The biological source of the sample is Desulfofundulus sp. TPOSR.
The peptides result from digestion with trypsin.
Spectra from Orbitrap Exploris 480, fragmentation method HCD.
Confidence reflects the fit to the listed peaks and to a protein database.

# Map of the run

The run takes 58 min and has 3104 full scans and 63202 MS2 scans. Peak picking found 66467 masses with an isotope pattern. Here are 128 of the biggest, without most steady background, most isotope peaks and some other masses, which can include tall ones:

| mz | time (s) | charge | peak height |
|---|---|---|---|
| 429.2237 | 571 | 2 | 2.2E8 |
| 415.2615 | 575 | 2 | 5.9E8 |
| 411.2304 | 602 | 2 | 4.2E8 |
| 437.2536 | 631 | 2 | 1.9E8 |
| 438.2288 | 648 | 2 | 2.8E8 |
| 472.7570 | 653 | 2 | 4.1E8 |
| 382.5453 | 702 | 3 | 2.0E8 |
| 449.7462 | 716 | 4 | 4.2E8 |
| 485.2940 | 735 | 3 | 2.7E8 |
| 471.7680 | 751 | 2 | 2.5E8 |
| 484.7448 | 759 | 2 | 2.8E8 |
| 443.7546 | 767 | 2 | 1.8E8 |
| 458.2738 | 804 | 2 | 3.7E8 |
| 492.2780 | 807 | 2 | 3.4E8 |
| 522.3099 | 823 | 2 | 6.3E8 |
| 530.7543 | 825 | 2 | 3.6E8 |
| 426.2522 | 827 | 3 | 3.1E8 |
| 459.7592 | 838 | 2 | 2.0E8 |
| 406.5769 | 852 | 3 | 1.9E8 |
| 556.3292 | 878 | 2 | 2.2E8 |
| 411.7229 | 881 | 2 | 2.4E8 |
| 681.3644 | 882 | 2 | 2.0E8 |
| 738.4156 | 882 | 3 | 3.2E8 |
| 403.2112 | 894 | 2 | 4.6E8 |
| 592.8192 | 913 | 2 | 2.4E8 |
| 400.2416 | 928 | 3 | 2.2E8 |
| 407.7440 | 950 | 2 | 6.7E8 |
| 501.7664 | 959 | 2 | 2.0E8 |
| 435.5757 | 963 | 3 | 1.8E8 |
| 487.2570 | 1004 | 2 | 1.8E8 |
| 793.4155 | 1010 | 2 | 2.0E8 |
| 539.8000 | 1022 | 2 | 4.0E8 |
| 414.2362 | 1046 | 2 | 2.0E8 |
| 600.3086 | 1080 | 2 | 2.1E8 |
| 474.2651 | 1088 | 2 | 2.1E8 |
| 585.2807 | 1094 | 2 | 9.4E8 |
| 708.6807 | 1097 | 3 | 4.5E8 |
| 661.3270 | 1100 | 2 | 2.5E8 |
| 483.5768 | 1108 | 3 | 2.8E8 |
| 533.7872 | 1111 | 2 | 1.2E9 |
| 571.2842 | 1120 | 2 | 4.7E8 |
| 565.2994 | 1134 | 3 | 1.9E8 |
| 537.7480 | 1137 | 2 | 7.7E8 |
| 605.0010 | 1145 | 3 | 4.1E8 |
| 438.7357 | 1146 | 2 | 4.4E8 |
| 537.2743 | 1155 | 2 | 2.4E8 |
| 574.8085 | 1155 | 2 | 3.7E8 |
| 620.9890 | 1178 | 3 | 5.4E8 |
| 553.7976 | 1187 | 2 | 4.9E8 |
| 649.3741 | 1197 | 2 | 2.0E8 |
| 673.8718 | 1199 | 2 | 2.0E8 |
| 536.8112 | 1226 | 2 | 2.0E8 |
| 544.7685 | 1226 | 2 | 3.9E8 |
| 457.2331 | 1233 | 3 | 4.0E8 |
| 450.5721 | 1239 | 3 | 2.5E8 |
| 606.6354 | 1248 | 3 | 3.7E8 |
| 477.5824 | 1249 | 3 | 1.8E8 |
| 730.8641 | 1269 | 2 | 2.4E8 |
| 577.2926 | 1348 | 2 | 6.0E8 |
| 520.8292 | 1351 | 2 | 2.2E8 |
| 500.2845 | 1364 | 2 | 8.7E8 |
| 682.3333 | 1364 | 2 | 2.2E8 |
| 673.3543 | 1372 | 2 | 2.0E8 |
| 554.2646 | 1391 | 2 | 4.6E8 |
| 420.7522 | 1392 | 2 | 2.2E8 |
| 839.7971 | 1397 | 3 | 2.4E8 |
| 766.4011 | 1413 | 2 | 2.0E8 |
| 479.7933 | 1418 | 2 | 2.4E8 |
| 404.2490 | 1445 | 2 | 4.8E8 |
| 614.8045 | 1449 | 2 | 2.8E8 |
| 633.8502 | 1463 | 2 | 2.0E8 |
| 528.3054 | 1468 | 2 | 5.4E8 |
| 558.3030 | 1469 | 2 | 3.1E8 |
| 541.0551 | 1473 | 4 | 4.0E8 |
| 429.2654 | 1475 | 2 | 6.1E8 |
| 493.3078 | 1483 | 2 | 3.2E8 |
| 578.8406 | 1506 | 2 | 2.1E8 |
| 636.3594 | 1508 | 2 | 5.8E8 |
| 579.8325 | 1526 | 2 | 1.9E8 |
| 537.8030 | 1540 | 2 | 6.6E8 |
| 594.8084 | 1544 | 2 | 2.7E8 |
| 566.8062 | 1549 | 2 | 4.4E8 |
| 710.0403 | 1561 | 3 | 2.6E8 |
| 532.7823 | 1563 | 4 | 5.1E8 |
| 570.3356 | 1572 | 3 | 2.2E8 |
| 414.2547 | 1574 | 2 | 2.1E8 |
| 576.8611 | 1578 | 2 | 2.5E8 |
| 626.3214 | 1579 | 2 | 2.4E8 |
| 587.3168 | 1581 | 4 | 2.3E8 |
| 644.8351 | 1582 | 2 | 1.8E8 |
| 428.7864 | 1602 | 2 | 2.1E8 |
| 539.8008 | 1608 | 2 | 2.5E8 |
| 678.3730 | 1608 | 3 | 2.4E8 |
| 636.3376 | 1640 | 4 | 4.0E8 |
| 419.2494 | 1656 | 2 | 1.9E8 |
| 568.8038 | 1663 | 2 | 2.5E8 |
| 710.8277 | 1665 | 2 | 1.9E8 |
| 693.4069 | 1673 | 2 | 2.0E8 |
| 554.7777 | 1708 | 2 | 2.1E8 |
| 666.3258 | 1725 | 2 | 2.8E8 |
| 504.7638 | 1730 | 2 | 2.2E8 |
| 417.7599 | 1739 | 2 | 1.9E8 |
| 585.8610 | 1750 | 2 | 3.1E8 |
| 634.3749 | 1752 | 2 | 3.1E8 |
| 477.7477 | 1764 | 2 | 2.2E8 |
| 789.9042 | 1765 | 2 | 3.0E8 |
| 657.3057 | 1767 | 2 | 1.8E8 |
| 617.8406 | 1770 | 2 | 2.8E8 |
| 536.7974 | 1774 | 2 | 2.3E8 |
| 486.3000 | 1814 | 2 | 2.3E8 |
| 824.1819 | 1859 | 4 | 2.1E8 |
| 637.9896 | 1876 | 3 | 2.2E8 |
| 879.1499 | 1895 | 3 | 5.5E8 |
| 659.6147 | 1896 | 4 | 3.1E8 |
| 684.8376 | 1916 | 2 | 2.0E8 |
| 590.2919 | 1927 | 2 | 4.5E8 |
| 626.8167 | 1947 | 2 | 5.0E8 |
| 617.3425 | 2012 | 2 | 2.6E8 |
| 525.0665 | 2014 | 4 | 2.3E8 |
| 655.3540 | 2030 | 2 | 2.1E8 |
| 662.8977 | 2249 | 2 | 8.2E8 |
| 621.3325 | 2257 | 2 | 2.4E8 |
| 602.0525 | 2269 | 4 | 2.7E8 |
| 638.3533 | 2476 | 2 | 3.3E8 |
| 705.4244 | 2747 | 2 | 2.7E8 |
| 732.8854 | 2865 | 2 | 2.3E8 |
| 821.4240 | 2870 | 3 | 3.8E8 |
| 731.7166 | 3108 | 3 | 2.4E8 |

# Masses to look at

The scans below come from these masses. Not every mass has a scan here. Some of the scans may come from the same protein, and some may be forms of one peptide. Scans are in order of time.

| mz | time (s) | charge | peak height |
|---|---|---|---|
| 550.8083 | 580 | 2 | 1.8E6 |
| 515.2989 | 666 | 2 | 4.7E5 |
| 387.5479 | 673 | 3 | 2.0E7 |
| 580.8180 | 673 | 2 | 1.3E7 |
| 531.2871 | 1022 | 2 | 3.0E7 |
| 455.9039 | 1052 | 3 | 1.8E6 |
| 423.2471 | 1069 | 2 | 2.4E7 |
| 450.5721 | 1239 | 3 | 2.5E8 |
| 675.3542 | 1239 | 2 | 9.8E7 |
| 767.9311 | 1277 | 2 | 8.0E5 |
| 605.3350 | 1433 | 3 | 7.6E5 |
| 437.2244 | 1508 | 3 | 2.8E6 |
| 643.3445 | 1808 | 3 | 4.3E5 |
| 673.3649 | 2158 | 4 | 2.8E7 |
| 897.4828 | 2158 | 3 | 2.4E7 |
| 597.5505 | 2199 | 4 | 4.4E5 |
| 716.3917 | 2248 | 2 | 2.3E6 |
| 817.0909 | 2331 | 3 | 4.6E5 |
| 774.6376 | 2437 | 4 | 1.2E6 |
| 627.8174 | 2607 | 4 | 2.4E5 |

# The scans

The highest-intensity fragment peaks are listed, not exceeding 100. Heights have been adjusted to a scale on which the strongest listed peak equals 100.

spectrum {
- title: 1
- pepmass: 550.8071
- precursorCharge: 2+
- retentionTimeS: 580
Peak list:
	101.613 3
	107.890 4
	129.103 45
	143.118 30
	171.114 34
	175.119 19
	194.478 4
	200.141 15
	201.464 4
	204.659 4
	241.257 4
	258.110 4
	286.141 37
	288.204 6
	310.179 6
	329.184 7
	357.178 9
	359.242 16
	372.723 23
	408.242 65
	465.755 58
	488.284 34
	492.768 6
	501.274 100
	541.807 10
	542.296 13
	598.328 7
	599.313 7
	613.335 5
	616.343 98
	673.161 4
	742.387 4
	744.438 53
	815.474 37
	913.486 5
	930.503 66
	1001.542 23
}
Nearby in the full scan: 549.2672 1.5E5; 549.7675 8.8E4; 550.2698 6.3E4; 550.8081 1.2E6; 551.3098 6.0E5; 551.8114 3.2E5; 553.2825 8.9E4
Assignment: VADAKQEALR
Assignment confidence: confident
From: Dissimilatory sulfite reductase alpha subunit (SAMN02745219_00872, A0A1M6D9M2, Desulfofundulus thermosubterraneus)
Interpreted peaks: 143.118 a2 | 171.114 b2 | 175.119 y1 | 200.141 AK internal | 258.110 QE internal | 286.141 b3 | 288.204 y2 | 329.184 a4 | 357.178 b4 | 359.242 y3 | 372.723 y6^2 | 408.242 y7^2 | 465.755 y8^2 | 488.284 y4 | 501.274 y9^2 | 541.807 prec-18^2 | 542.296 prec-17^2 | 598.328 y5-18 | 599.313 y5-17 | 613.335 b6 | 616.343 y5 | 744.438 y6 | 815.474 y7 | 930.503 y8 | 1001.542 y9

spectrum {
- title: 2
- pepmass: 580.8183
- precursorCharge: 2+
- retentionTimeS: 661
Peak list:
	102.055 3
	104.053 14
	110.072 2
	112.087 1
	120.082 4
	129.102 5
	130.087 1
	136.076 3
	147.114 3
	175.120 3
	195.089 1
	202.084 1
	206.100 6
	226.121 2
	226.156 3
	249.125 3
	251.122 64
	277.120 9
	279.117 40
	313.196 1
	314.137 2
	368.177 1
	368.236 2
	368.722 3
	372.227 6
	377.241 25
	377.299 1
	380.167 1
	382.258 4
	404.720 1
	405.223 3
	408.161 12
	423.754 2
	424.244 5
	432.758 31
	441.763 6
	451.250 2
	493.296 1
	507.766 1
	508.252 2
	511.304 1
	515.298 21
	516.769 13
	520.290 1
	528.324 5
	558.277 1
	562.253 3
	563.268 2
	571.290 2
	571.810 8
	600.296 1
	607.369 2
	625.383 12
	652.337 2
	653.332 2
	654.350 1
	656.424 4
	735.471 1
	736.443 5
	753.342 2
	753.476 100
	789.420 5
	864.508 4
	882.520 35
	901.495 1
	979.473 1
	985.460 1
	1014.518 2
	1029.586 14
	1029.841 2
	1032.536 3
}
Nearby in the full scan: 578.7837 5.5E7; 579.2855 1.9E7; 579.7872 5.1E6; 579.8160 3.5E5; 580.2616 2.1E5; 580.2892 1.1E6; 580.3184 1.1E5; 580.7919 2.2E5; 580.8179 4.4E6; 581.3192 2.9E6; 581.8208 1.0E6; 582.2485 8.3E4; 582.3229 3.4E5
Assignment: MFEPKRPQK
Assignment confidence: confident
From: Dissimilatory sulfite reductase alpha subunit (SAMN02745219_00872, A0A1M6D9M2, Desulfofundulus thermosubterraneus)
Interpreted peaks: 102.055 immonium E | 104.053 immonium M | 112.087 immonium R-17 | 120.082 immonium F | 129.102 y1-18 | 130.087 y1-17 | 147.114 y1 | 226.121 PQ internal | 226.156 PK internal | 249.125 FE-28 internal | 251.122 a2 | 277.120 FE internal | 279.117 b2 | 372.227 y3 | 377.241 y6^2 | 380.167 a3 | 382.258 PKR internal | 408.161 b3 | 432.758 y7-18^2 | 441.763 y7^2 | 507.766 b8^2 | 511.304 y4-17 | 515.298 y8^2 | 528.324 y4 | 571.810 prec-18^2 | 607.369 PKRPQ internal | 656.424 y5 | 736.443 y6-17 | 753.476 y6 | 789.420 b6 | 864.508 y7-18 | 882.520 y7 | 1014.518 b8 | 1029.586 y8

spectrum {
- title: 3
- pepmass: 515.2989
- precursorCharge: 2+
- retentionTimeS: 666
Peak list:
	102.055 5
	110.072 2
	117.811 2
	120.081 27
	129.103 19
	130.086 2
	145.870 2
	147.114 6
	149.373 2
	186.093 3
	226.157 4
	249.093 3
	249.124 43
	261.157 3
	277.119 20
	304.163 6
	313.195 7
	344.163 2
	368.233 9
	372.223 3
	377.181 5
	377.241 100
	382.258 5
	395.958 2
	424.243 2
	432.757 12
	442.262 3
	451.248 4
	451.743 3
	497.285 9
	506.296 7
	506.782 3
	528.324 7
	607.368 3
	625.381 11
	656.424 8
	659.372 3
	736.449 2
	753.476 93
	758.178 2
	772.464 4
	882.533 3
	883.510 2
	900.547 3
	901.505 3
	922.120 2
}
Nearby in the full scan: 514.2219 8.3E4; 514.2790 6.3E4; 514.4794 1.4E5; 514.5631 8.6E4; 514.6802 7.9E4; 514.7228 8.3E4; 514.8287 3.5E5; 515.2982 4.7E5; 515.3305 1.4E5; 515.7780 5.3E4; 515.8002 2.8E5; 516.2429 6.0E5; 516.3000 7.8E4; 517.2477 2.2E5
Against scan 2, the neutral mass is about 131.04 Da lighter. Recurring here: scan 2's y1, y3, y4, y5, y6 and y6^2. Moved by the same mass: scan 2's b3 to 277.119 (b2 here).
Assignment: FEPKRPQK
Assignment confidence: confident
From: Dissimilatory sulfite reductase alpha subunit (SAMN02745219_00872, A0A1M6D9M2, Desulfofundulus thermosubterraneus)
Interpreted peaks: 102.055 immonium E | 120.081 immonium F | 129.103 y1-18 | 130.086 y1-17 | 147.114 y1 | 226.157 PK internal | 249.124 a2 | 277.119 b2 | 372.223 y3 | 377.241 y6^2 | 382.258 PKR internal | 432.757 y7-18^2 | 506.296 prec-18^2 | 506.782 prec-17^2 | 528.324 y4 | 607.368 PKRPQ internal | 656.424 y5 | 736.449 y6-17 | 753.476 y6

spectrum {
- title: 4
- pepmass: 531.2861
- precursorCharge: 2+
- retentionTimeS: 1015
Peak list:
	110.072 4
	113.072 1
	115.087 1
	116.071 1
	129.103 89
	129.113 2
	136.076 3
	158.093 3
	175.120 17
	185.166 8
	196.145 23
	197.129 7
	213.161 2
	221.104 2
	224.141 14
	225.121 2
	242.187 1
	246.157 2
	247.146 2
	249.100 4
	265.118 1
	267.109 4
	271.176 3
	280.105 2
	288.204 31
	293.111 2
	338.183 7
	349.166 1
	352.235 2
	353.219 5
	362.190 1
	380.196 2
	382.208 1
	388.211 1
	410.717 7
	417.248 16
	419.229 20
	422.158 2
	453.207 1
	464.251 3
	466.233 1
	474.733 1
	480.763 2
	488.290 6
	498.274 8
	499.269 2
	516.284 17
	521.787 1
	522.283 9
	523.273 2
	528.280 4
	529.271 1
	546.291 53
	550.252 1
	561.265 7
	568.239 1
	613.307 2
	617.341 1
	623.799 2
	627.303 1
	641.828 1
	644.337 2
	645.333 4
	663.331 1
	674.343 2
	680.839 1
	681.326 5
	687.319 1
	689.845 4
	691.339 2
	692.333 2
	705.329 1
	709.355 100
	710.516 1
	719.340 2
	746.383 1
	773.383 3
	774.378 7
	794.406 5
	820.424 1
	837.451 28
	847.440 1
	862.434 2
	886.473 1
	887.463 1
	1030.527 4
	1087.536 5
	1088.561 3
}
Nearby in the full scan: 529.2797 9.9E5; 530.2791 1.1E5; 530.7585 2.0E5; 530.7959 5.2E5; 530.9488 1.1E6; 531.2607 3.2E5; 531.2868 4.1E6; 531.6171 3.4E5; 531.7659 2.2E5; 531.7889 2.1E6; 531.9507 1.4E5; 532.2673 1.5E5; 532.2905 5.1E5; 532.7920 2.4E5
Assignment: [Glu->pyro-Glu]-ELKYEELR
Assignment confidence: likely
From: Dissimilatory sulfite reductase alpha subunit (SAMN02745219_00872, A0A1M6D9M2, Desulfofundulus thermosubterraneus), if the peptide is right
Interpreted peaks: 129.113 immonium R | 136.076 immonium Y | 158.093 y1-17 | 175.120 y1 | 197.129 a2 | 242.187 LK internal | 271.176 y2-17 | 288.204 y2 | 353.219 b3 | 410.717 y6-17^2 | 417.248 y3 | 419.229 y6^2 | 422.158 YEE internal | 488.290 a4 | 498.274 b4-18 | 516.284 b4 | 522.283 prec-18^2 | 528.280 y4-18 | 546.291 y4 | 550.252 KYEE internal | 645.333 b5 | 691.339 y5-18 | 692.333 y5-17 | 709.355 y5 | 820.424 y6-17 | 837.451 y6 | 887.463 b7

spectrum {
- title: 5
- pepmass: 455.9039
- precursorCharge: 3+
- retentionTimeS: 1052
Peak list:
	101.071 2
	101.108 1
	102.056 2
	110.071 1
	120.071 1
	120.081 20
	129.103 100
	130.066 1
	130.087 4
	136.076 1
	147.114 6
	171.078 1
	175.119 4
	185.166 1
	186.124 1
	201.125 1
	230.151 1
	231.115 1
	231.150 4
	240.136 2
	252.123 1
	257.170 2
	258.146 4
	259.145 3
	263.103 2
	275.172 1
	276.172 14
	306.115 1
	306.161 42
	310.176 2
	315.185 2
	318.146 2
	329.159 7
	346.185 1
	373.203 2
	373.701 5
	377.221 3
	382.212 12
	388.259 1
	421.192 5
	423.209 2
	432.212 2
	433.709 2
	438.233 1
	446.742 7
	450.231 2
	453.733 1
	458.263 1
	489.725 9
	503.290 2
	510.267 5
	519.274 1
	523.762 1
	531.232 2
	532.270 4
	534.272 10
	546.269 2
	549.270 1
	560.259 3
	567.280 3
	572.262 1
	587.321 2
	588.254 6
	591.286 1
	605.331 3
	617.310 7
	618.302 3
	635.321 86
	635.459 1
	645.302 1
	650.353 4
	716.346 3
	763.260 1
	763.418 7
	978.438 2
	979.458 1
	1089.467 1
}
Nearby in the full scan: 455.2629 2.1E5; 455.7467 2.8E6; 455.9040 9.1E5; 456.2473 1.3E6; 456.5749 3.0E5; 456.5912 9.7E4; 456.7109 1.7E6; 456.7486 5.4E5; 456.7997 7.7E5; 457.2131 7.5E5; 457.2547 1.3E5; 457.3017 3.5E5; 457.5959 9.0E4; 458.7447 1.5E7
Assignment: GRDW[Oxidation]GKFDIQK
Assignment confidence: probable
From: a variant or close relative of Dissimilatory sulfite reductase alpha subunit (SAMN02745219_00872, A0A1M6D9M2, Desulfofundulus thermosubterraneus)
Interpreted peaks: 101.071 immonium Q | 101.108 immonium K | 120.081 immonium F | 129.103 y1-18 | 130.087 y1-17 | 147.114 y1 | 258.146 y2-17 | 275.172 y2 | 329.159 b3 | 388.259 y3 | 423.209 b7-18^2 | 432.212 b7^2 | 450.231 prec-17^3 | 489.725 b8^2 | 503.290 y4 | 510.267 y8-18^2 | 519.274 y8^2 | 531.232 b4 | 546.269 b9^2 | 560.259 a5 | 588.254 b5 | 650.353 y5 | 716.346 b6 | 978.438 b8

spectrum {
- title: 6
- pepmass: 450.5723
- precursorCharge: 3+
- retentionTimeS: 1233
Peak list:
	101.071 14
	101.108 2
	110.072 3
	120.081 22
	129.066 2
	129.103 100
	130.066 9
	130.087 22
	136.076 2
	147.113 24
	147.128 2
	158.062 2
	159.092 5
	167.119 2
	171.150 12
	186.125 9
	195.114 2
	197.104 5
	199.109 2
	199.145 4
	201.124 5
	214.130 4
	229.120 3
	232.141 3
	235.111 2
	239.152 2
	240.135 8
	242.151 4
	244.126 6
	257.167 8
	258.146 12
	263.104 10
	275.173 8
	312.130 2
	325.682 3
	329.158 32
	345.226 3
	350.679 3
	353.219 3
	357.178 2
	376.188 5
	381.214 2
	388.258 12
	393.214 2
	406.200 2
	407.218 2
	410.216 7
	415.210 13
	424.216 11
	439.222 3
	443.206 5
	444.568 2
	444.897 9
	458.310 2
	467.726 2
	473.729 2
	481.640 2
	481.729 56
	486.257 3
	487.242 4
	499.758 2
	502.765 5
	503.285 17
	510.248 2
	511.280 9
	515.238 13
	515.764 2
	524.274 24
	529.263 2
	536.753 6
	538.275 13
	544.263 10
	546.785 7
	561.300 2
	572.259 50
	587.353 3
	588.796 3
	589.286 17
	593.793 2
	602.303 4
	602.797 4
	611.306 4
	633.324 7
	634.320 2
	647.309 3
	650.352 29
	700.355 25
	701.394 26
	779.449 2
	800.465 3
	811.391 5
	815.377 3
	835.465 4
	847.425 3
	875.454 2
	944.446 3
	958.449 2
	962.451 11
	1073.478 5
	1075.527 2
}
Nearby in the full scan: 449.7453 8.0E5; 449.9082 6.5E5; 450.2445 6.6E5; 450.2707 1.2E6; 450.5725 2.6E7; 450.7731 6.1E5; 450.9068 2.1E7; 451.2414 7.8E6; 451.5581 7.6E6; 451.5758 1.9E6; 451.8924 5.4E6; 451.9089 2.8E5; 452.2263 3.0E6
Against scan 5, the neutral mass is about 15.99 Da lighter. Shared peaks include that scan's b3, y1, y2, y3, y4 and y5. Moved by the same mass, divided by the ion's charge: scan 5's b4 to 515.238, b5 to 572.259, b6 to 700.355, b7^2 to 424.216, b8 to 962.451.
Assignment: GRDWGKFDIQK
Assignment confidence: confident
From: a variant or close relative of Dissimilatory sulfite reductase alpha subunit (SAMN02745219_00872, A0A1M6D9M2, Desulfofundulus thermosubterraneus)
Interpreted peaks: 101.071 immonium Q | 101.108 immonium K | 120.081 immonium F | 129.103 y1-18 | 130.087 y1-17 | 147.113 y1 | 159.092 immonium W | 186.125 GK internal | 197.104 b2-17 | 201.124 DI-28 internal | 214.130 b2 | 229.120 DI internal | 235.111 FD-28 internal | 242.151 IQ internal | 258.146 y2-17 | 263.104 FD internal | 275.173 y2 | 312.130 b3-17 | 325.682 y5^2 | 329.158 b3 | 350.679 b6^2 | 357.178 DIQ internal | 376.188 FDI internal | 381.214 y6-17^2 | 388.258 y3 | 415.210 b7-18^2 | 424.216 b7^2 | 444.568 prec-18^3 | 444.897 prec-17^3 | 481.729 b8^2 | 486.257 y4-17 | 487.242 a4 | 502.765 y8-17^2 | 503.285 y4 | 511.280 y8^2 | 515.238 b4 | 529.263 b9-18^2 | 538.275 b9^2 | 544.263 a5 | 572.259 b5 | 593.793 b10-17^2 | 602.303 b10^2 | 633.324 y5-17 | 650.352 y5 | 700.355 b6 | 835.465 y7 | 847.425 b7 | 944.446 b8-18 | 962.451 b8 | 1075.527 b9

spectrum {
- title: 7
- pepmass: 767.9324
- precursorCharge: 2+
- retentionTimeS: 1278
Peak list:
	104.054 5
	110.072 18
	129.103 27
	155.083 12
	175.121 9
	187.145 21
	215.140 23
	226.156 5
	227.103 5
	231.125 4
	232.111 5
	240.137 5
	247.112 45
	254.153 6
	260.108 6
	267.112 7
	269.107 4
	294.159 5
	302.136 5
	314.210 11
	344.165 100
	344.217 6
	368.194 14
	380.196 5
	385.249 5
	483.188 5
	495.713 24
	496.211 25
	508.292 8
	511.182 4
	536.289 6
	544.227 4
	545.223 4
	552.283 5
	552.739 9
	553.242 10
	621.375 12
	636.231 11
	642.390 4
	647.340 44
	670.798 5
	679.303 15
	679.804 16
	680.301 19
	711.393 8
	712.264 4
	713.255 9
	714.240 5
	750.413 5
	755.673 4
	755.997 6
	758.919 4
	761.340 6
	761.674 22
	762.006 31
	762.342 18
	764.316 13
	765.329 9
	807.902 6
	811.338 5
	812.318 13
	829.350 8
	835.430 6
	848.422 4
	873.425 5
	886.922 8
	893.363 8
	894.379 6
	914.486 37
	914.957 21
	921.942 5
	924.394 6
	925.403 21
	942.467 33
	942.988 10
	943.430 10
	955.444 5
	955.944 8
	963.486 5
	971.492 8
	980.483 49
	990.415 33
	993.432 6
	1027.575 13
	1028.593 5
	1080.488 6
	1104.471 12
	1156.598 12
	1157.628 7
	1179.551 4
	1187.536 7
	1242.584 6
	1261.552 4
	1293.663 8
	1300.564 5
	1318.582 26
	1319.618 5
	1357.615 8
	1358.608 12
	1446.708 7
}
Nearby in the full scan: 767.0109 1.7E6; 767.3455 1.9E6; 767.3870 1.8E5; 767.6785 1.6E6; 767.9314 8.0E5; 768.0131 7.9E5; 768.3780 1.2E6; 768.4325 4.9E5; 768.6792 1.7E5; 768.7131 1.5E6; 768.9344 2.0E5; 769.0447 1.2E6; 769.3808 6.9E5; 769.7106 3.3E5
Assignment: IKHEIPAVEELEK
Assignment confidence: probable
From: Dissimilatory sulfite reductase alpha subunit (SAMN02745219_00872, A0A1M6D9M2, Desulfofundulus thermosubterraneus)
Interpreted peaks: 110.072 immonium H | 129.103 y1-18 | 508.292 b4 | 621.375 b5 | 647.340 y11^2 | 711.393 y12^2 | 758.919 prec-18^2 | 914.486 y8 | 1027.575 y9 | 1156.598 y10 | 1293.663 y11

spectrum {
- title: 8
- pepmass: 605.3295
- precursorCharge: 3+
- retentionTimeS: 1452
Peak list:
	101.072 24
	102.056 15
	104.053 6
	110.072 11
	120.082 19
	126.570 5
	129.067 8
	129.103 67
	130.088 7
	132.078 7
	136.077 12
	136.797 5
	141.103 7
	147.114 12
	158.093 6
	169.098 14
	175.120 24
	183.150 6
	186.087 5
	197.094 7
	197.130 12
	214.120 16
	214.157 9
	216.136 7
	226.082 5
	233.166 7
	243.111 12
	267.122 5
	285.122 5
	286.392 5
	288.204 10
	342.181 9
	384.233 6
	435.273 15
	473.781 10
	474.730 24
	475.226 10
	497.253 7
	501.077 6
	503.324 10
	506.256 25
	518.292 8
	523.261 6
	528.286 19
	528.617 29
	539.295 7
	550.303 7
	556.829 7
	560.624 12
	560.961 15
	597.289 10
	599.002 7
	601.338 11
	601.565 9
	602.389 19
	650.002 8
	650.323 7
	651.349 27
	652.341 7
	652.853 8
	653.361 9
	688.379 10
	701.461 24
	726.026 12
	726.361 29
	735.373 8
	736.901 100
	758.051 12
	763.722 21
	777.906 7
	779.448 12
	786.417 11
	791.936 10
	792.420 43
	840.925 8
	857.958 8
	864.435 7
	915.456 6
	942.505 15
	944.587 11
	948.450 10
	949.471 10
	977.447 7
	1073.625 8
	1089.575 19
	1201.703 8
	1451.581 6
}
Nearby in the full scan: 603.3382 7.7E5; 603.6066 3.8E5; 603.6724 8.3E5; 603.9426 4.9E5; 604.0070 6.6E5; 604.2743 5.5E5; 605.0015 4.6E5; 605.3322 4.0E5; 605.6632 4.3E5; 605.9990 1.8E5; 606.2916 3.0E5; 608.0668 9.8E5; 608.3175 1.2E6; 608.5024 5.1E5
Assignment: VNQPASKFYKTDFLR
Assignment confidence: confident
From: a variant or close relative of Dissimilatory sulfite reductase alpha subunit (SAMN02745219_00872, A0A1M6D9M2, Desulfofundulus thermosubterraneus)
Interpreted peaks: 101.072 immonium Q | 120.082 immonium F | 136.077 immonium Y | 158.093 y1-17 | 175.120 y1 | 197.094 b2-17 | 214.120 b2 | 288.204 y2 | 342.181 b3 | 435.273 y3 | 550.303 y4 | 597.289 b6 | 651.349 y5 | 652.853 y10^2 | 653.361 y10^2+i | 688.379 y11^2 | 736.901 y12^2 | 779.448 y6 | 791.936 y13-18^2 | 792.420 y13-17^2 | 857.958 y14^2 | 942.505 y7 | 1089.575 y8
Probable co-eluting peptide: QIANNAGAEGSVVVEKVK [z=3] - 147.114 y1 | 503.324 y4 | 602.389 y5 | 701.461 y6 | 944.587 y9 | 1073.625 y10

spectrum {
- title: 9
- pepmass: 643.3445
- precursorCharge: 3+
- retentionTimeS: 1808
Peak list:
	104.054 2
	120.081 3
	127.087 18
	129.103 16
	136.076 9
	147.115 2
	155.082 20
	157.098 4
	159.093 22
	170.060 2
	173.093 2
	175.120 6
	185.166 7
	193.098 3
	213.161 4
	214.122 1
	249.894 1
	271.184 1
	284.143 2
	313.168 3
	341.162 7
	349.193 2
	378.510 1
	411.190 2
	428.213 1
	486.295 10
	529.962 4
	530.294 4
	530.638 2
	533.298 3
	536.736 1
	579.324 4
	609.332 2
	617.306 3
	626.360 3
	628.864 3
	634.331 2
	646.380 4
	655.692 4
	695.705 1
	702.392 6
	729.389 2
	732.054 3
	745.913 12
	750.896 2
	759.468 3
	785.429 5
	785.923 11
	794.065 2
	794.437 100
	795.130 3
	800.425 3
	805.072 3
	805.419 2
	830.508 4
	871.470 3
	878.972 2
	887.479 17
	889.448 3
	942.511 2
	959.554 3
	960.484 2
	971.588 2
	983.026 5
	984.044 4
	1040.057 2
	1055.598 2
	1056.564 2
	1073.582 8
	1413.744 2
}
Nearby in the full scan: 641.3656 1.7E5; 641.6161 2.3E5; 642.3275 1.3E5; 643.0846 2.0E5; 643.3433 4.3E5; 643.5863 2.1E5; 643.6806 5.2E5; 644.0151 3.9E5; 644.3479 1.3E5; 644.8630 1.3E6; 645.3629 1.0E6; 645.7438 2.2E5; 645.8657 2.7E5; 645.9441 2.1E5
Assignment: GPWPSFVADAKQEALRR
Assignment confidence: confident
From: Dissimilatory sulfite reductase alpha subunit (SAMN02745219_00872, A0A1M6D9M2, Desulfofundulus thermosubterraneus)
Interpreted peaks: 120.081 immonium F | 127.087 a2 | 155.082 b2 | 159.093 immonium W | 175.120 y1 | 284.143 PW internal | 313.168 a3 | 341.162 b3 | 486.295 y8^2 | 529.962 y14^3 | 530.294 y14^3+i | 579.324 y10^2 | 628.864 y11^2 | 702.392 y12^2 | 745.913 y13^2 | 785.429 y14-18^2 | 785.923 y14-17^2 | 794.437 y14^2 | 878.972 y15-17^2 | 887.479 y15^2 | 971.588 y8
Probable co-eluting peptide: VLNEAILSGELK [z=2] - 147.115 y1 | 213.161 b2 | 533.298 y5 | 646.380 y6 | 759.468 y7 | 830.508 y8

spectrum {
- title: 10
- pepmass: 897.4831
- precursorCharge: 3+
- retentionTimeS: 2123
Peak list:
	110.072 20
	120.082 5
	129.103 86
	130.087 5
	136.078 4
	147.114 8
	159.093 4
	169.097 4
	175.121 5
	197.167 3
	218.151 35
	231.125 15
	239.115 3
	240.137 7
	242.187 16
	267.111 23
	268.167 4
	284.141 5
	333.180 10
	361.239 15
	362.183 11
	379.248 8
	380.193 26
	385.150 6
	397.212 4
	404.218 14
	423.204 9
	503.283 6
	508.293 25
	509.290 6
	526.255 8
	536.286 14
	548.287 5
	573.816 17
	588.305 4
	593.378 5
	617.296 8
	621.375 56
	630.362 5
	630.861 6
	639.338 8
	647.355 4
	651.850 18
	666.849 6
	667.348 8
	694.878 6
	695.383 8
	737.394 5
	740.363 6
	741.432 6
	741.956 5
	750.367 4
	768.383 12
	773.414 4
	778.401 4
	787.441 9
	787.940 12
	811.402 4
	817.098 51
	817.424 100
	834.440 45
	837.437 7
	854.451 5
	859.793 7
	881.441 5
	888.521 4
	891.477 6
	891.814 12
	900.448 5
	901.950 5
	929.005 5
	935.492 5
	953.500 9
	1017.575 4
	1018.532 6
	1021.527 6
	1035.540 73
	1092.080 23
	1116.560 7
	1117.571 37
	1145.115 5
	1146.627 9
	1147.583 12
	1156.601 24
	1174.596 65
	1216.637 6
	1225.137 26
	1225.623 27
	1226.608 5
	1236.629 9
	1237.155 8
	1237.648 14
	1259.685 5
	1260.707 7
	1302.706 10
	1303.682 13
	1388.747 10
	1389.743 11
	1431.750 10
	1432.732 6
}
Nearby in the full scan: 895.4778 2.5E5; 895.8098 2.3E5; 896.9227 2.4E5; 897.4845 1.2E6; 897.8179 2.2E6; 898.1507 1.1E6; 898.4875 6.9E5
Compared with scan 7, the neutral mass is about 1155.58 Da heavier. The peaks in common include that scan's b4 and b5. Moved by the same mass, divided by the ion's charge: that scan's y11^2 to 1225.137 (y22^2 here).
Assignment: IKHEIPAVEELEKGPWPSFVADAK
Assignment confidence: confident
From: Dissimilatory sulfite reductase alpha subunit (SAMN02745219_00872, A0A1M6D9M2, Desulfofundulus thermosubterraneus)
Interpreted peaks: 110.072 immonium H | 120.082 immonium F | 129.103 y1-18 | 130.087 y1-17 | 147.114 y1 | 159.093 immonium W | 169.097 PA internal | 218.151 y2 | 239.115 HE-28 internal | 242.187 b2 | 267.111 HE internal | 268.167 PAV internal | 284.141 PW internal | 333.180 y3 | 361.239 b3-18 | 362.183 HEI-18 internal | 379.248 b3 | 380.193 HEI internal | 397.212 PAVE internal | 404.218 y4 | 503.283 y5 | 508.293 b4 | 509.290 b9^2 | 526.255 PAVEE internal | 573.816 b10^2 | 593.378 a5 | 617.296 PSFVAD internal | 621.375 b5 | 630.362 b11^2 | 630.861 b11^2+i | 639.338 PAVEEL internal | 651.850 y12^2 | 694.878 b12^2 | 695.383 b12^2+i | 737.394 y7 | 787.441 b14^2 | 787.940 b14^2+i | 817.424 y8-17 | 834.440 y8 | 837.437 y15^2 | 859.793 y23^3 | 888.521 b8 | 891.477 prec-18^3 | 891.814 prec-17^3 | 901.950 y16^2 | 929.005 b16^2 | 1017.575 b9 | 1035.540 y19^2 | 1092.080 y20^2 | 1117.571 y10 | 1146.627 b10 | 1147.583 y21-18^2 | 1156.601 y21^2 | 1174.596 y11 | 1216.637 y22-17^2 | 1225.137 y22^2 | 1237.155 b22^2 | 1237.648 b22^2+i | 1259.685 b11 | 1302.706 y12 | 1388.747 b12 | 1389.743 b12+i | 1431.750 y13

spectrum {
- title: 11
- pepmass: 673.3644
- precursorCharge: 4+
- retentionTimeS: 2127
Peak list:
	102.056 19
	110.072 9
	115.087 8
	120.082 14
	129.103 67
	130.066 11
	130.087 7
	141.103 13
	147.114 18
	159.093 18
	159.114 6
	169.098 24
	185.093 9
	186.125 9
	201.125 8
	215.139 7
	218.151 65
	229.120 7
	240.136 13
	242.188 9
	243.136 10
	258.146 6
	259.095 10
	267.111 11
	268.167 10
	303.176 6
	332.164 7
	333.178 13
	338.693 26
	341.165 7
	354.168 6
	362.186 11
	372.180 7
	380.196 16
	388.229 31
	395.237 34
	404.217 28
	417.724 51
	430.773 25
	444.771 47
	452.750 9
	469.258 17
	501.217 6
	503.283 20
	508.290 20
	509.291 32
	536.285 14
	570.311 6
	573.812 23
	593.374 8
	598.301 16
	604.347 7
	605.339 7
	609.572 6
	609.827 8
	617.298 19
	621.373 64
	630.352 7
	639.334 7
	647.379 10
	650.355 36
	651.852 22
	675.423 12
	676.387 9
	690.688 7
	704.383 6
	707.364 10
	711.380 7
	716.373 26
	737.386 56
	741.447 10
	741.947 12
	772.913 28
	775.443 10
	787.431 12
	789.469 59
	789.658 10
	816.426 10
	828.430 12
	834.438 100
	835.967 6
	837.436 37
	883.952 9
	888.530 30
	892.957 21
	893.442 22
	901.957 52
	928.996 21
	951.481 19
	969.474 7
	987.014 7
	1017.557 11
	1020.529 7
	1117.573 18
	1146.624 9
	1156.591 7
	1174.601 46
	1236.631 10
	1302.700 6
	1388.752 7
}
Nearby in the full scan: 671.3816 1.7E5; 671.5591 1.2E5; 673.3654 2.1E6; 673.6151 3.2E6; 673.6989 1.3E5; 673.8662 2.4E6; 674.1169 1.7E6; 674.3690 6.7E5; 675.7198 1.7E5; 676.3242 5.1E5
Same neutral mass as scan 10, at another charge and at about the same time. Recurring here: that scan's y8, y10, y11, y12, y12^2, y15^2, y16^2 and y21^2.
Assignment: IKHEIPAVEELEKGPWPSFVADAK
Assignment confidence: confident
From: Dissimilatory sulfite reductase alpha subunit (SAMN02745219_00872, A0A1M6D9M2, Desulfofundulus thermosubterraneus)
Interpreted peaks: 102.056 immonium E | 110.072 immonium H | 120.082 immonium F | 129.103 y1-18 | 130.087 y1-17 | 141.103 PA-28 internal | 147.114 y1 | 159.093 immonium W | 169.098 PA internal | 185.093 PS internal | 186.125 KG internal | 201.125 y2-17 | 218.151 y2 | 229.120 VE internal | 240.136 EK-18 internal | 242.188 b2 | 243.136 y5-18^2 | 258.146 EK internal | 259.095 EE internal | 267.111 HE internal | 268.167 PAV internal | 332.164 PSF internal | 333.178 y3 | 341.165 GPW internal | 354.168 EEL-18 internal | 362.186 HEI-18 internal | 372.180 EEL internal | 380.196 HEI internal | 395.237 b7^2 | 404.217 y4 | 417.724 y8^2 | 444.771 b8^2 | 469.258 KGPW internal | 503.283 y5 | 508.290 b4 | 509.291 b9^2 | 573.812 b10^2 | 604.347 b5-17 | 617.298 PSFVAD internal | 621.373 b5 | 630.352 b11^2 | 639.334 PAVEEL internal | 650.355 y6 | 651.852 y12^2 | 690.688 y19^3 | 707.364 y13-18^2 | 716.373 y13^2 | 737.386 y7 | 772.913 y14^2 | 787.431 b14^2 | 789.469 b7 | 816.426 y8-18 | 828.430 y15-18^2 | 834.438 y8 | 835.967 b15^2 | 837.436 y15^2 | 888.530 b8 | 892.957 y16-18^2 | 893.442 y16-17^2 | 901.957 y16^2 | 928.996 b16^2 | 951.481 y17^2 | 987.014 y18^2 | 1020.529 y9 | 1117.573 y10 | 1146.624 b10 | 1156.591 y21^2 | 1174.601 y11 | 1302.700 y12 | 1388.752 b12

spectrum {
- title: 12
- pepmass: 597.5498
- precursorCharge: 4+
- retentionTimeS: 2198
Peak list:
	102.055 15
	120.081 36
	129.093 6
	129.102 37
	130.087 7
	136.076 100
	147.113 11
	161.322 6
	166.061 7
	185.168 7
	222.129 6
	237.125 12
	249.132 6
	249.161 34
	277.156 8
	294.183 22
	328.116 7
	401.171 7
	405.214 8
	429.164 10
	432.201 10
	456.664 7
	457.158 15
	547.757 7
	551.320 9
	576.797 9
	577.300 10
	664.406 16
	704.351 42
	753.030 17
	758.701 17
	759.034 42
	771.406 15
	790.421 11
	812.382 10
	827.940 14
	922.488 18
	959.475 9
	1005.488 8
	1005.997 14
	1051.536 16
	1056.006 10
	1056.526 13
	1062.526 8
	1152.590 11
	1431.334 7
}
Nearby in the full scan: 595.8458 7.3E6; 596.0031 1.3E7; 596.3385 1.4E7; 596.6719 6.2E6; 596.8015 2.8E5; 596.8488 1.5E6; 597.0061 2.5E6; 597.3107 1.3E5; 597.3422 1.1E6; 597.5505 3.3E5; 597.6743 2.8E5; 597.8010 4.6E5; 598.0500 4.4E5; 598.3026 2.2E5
Assignment: IYTD[Dehydrated]EELKNFTEEELKEFK
Assignment confidence: unlikely
Not ruled out: IYTDE[Dehydrated]ELKNFTEEELKEFK [unlikely]; IYTDEE[Dehydrated]LKNFTEEELKEFK [unlikely]; IYT[Dehydrated]DEELKNFTEEELKEFK [unlikely]
From: Dissimilatory sulfite reductase alpha subunit (SAMN02745219_00872, A0A1M6D9M2, Desulfofundulus thermosubterraneus)
Interpreted peaks, taking the likeliest candidate: 102.055 immonium E | 120.081 immonium F | 129.102 y1-18 | 130.087 y1-17 | 136.076 immonium Y | 147.113 y1 | 249.161 a2 | 277.156 b2 | 294.183 y2 | 328.116 TD[Dehydrated]E internal | 405.214 y3-18 | 457.158 TD[Dehydrated]EE internal | 551.320 y4 | 576.797 y9^2 | 577.300 y9^2+i | 664.406 y5 | 704.351 y17^3 | 758.701 y18^3 | 759.034 y18^3+i | 771.406 y12^2 | 827.940 y13^2 | 922.488 y7 | 1005.488 y16^2 | 1005.997 y16^2+i | 1051.536 y8 | 1056.006 y17^2 | 1152.590 y9

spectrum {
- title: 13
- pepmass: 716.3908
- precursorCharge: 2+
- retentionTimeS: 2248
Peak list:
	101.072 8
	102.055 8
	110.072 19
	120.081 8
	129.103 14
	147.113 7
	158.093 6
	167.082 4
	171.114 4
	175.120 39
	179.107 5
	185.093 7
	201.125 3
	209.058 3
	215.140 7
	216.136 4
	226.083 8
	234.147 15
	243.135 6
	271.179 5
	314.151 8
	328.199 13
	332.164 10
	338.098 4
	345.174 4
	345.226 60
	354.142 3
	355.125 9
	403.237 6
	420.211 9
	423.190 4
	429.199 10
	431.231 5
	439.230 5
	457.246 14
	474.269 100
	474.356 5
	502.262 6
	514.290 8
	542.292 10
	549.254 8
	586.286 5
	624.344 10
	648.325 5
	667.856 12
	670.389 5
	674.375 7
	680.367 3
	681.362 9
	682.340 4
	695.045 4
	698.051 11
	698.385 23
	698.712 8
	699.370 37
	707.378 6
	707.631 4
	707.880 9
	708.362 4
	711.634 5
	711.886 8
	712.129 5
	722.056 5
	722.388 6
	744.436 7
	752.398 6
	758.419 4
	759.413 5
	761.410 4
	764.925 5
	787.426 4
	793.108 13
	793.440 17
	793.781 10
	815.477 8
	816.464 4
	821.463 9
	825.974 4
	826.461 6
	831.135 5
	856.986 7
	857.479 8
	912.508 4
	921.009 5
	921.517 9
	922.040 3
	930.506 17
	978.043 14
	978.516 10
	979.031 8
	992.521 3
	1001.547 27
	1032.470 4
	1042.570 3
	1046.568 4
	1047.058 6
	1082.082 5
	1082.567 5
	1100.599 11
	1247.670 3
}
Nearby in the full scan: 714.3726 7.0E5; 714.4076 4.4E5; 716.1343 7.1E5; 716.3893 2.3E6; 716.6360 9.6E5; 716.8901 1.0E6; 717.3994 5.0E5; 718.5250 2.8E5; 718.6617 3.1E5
Compared with scan 1, this peptide measures about 331.17 Da heavier. Recurring here: that scan's y1, y6, y7, y8 and y9.
Assignment: PSFVADAKQEALR
Assignment confidence: confident
From: Dissimilatory sulfite reductase alpha subunit (SAMN02745219_00872, A0A1M6D9M2, Desulfofundulus thermosubterraneus)
Interpreted peaks: 101.072 immonium Q | 102.055 immonium E | 120.081 immonium F | 158.093 y1-17 | 167.082 b2-18 | 175.120 y1 | 185.093 b2 | 271.179 y2-17 | 314.151 b3-18 | 328.199 AKQ internal | 332.164 b3 | 403.237 a4 | 431.231 b4 | 457.246 y8-17^2 | 502.262 b5 | 542.292 y10-17^2 | 624.344 y11^2 | 667.856 y12^2 | 707.378 prec-18^2 | 707.880 prec-17^2 | 744.436 y6 | 815.477 y7 | 930.506 y8 | 1001.547 y9 | 1100.599 y10 | 1247.670 y11

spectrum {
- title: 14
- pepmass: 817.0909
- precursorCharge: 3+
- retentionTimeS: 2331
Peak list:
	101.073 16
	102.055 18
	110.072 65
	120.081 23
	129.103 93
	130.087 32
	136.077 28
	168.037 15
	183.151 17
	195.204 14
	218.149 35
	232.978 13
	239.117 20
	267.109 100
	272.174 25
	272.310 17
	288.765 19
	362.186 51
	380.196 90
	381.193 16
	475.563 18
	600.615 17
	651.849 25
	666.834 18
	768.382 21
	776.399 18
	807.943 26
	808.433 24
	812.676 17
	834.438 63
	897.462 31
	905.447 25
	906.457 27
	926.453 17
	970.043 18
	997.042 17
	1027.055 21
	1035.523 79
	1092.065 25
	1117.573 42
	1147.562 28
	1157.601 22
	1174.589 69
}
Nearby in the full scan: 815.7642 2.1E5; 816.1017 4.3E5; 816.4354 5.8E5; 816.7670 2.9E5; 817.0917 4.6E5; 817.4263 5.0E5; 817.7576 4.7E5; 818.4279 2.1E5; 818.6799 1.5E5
Relative to scan 10, this peptide measures about 241.18 Da lighter. The peaks in common include that scan's y2, y8, y10, y11, y12^2, y19^2 and y20^2. Moved by the same mass: scan 10's b4 to 267.109 (b2 here), b5 to 380.196 (b3 here), b9 to 776.399 (b7 here), b10 to 905.447 (b8 here), b12 to 1147.562 (b10 here).
Assignment: HEIPAVEELEKGPWPSFVADAK
Assignment confidence: probable
From: Dissimilatory sulfite reductase alpha subunit (SAMN02745219_00872, A0A1M6D9M2, Desulfofundulus thermosubterraneus)
Interpreted peaks: 102.055 immonium E | 110.072 immonium H | 120.081 immonium F | 129.103 y1-18 | 130.087 y1-17 | 218.149 y2 | 239.117 a2 | 267.109 b2 | 362.186 b3-18 | 380.196 b3 | 381.193 PWP internal | 651.849 y12^2 | 666.834 b12^2 | 776.399 b7 | 834.438 y8 | 905.447 b8 | 906.457 b8+i | 1035.523 y19^2 | 1092.065 y20^2 | 1117.573 y10 | 1147.562 b10 | 1174.589 y11

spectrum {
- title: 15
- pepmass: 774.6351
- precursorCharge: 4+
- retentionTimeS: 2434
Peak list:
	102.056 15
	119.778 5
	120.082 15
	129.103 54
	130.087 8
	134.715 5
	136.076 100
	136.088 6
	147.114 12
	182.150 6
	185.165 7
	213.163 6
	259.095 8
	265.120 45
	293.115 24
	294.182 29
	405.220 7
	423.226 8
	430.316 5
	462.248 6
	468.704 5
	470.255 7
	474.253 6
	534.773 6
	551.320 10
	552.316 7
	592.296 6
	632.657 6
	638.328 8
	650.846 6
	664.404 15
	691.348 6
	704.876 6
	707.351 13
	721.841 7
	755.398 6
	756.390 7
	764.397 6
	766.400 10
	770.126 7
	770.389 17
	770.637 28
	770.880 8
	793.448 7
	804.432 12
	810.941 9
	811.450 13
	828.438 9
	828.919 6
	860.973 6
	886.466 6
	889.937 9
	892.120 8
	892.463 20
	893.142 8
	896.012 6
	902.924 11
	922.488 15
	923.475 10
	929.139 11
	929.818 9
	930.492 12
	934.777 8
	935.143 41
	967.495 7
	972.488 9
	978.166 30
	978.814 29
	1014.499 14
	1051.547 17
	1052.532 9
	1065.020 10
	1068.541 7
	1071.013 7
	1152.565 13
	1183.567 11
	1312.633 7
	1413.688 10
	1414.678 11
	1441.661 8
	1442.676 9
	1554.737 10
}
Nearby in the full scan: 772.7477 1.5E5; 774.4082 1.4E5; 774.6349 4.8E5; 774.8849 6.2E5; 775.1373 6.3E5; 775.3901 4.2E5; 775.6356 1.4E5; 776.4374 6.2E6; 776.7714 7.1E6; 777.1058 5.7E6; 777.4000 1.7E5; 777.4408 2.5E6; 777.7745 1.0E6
Assignment: YEELRIYTDEELKNFTEEELKEFK
Assignment confidence: confident
From: Dissimilatory sulfite reductase alpha subunit (SAMN02745219_00872, A0A1M6D9M2, Desulfofundulus thermosubterraneus)
Interpreted peaks: 102.056 immonium E | 120.082 immonium F | 129.103 y1-18 | 130.087 y1-17 | 136.076 immonium Y | 147.114 y1 | 259.095 EE internal | 265.120 a2 | 293.115 b2 | 294.182 y2 | 405.220 y3-18 | 423.226 y3 | 534.773 b8^2 | 551.320 y4 | 592.296 b9^2 | 638.328 y15^3 | 664.404 y5 | 691.348 b5 | 707.351 y11^2 | 770.126 prec-18^4 | 770.389 prec-17^4 | 770.637 prec-17^4+i | 793.448 y6 | 804.432 b6 | 889.937 b14-18^2 | 892.120 y21^3 | 892.463 y14^2 | 922.488 y7 | 934.777 b22^3 | 935.143 y22^3 | 967.495 b7 | 972.488 b15^2 | 978.166 y23^3 | 1014.499 y16^2 | 1051.547 y8 | 1065.020 y17^2 | 1068.541 b8 | 1152.565 y9 | 1183.567 b9 | 1413.688 y11 | 1441.661 b11 | 1442.676 b11+i | 1554.737 b12

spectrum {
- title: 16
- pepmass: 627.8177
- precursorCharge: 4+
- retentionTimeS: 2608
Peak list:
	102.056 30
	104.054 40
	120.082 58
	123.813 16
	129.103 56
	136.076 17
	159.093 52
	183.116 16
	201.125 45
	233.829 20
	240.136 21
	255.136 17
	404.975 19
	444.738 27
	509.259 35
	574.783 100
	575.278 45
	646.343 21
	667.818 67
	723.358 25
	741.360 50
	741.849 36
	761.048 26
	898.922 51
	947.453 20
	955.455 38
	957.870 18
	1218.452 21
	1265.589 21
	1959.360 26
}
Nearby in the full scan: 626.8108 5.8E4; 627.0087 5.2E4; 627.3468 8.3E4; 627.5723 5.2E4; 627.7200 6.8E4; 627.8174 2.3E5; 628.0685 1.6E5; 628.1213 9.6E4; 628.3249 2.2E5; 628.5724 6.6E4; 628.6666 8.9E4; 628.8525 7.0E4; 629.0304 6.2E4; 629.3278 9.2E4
Assignment: EVIEKIWEFWMEEGKNRER
Assignment confidence: probable
From: a variant or close relative of Dissimilatory sulfite reductase alpha subunit (SAMN02745219_00872, A0A1M6D9M2, Desulfofundulus thermosubterraneus)
Interpreted peaks: 102.056 a1 | 104.054 immonium M | 120.082 immonium F | 159.093 immonium W | 201.125 a2 | 444.738 y7^2 | 509.259 y8^2 | 574.783 y9^2 | 667.818 y10^2 | 741.360 y11^2 | 898.922 y13^2 | 955.455 y14^2

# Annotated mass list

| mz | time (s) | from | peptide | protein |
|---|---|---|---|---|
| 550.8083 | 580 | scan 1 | VADAKQEALR | Dissimilatory sulfite reductase alpha subunit (A0A1M6D9M2) |
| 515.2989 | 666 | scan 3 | FEPKRPQK | Dissimilatory sulfite reductase alpha subunit (A0A1M6D9M2) |
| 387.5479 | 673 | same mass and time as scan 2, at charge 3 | MFEPKRPQK | Dissimilatory sulfite reductase alpha subunit (A0A1M6D9M2) |
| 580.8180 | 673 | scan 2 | MFEPKRPQK | Dissimilatory sulfite reductase alpha subunit (A0A1M6D9M2) |
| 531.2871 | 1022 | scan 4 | [Glu->pyro-Glu]-ELKYEELR (uncertain) | Dissimilatory sulfite reductase alpha subunit (A0A1M6D9M2), if the peptide is right |
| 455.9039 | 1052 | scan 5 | GRDW[Oxidation]GKFDIQK | a variant or close relative of Dissimilatory sulfite reductase alpha subunit (A0A1M6D9M2) |
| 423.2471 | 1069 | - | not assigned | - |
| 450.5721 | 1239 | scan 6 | GRDWGKFDIQK | a variant or close relative of Dissimilatory sulfite reductase alpha subunit (A0A1M6D9M2) |
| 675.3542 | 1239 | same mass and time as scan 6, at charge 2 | GRDWGKFDIQK | a variant or close relative of Dissimilatory sulfite reductase alpha subunit (A0A1M6D9M2) |
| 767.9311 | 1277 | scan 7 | IKHEIPAVEELEK | Dissimilatory sulfite reductase alpha subunit (A0A1M6D9M2) |
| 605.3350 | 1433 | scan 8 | VNQPASKFYKTDFLR | a variant or close relative of Dissimilatory sulfite reductase alpha subunit (A0A1M6D9M2) |
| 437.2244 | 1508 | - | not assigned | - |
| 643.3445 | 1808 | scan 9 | GPWPSFVADAKQEALRR | Dissimilatory sulfite reductase alpha subunit (A0A1M6D9M2) |
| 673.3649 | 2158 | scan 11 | IKHEIPAVEELEKGPWPSFVADAK | Dissimilatory sulfite reductase alpha subunit (A0A1M6D9M2) |
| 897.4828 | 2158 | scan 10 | IKHEIPAVEELEKGPWPSFVADAK | Dissimilatory sulfite reductase alpha subunit (A0A1M6D9M2) |
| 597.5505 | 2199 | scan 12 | IYTD[Dehydrated]EELKNFTEEELKEFK (site uncertain) | Dissimilatory sulfite reductase alpha subunit (A0A1M6D9M2) |
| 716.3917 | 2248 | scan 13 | PSFVADAKQEALR | Dissimilatory sulfite reductase alpha subunit (A0A1M6D9M2) |
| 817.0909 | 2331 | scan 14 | HEIPAVEELEKGPWPSFVADAK | Dissimilatory sulfite reductase alpha subunit (A0A1M6D9M2) |
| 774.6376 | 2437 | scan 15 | YEELRIYTDEELKNFTEEELKEFK | Dissimilatory sulfite reductase alpha subunit (A0A1M6D9M2) |
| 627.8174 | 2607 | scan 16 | EVIEKIWEFWMEEGKNRER | a variant or close relative of Dissimilatory sulfite reductase alpha subunit (A0A1M6D9M2) |

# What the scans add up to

- Scans 1, 2, 3, 5, 6, 7, 8, 9, 10, 11, 12, 13, 14, 15 and 16: 13 peptides of Dissimilatory sulfite reductase alpha subunit (SAMN02745219_00872, A0A1M6D9M2, Desulfofundulus thermosubterraneus) or of its close relatives. Scan 4 may belong here too.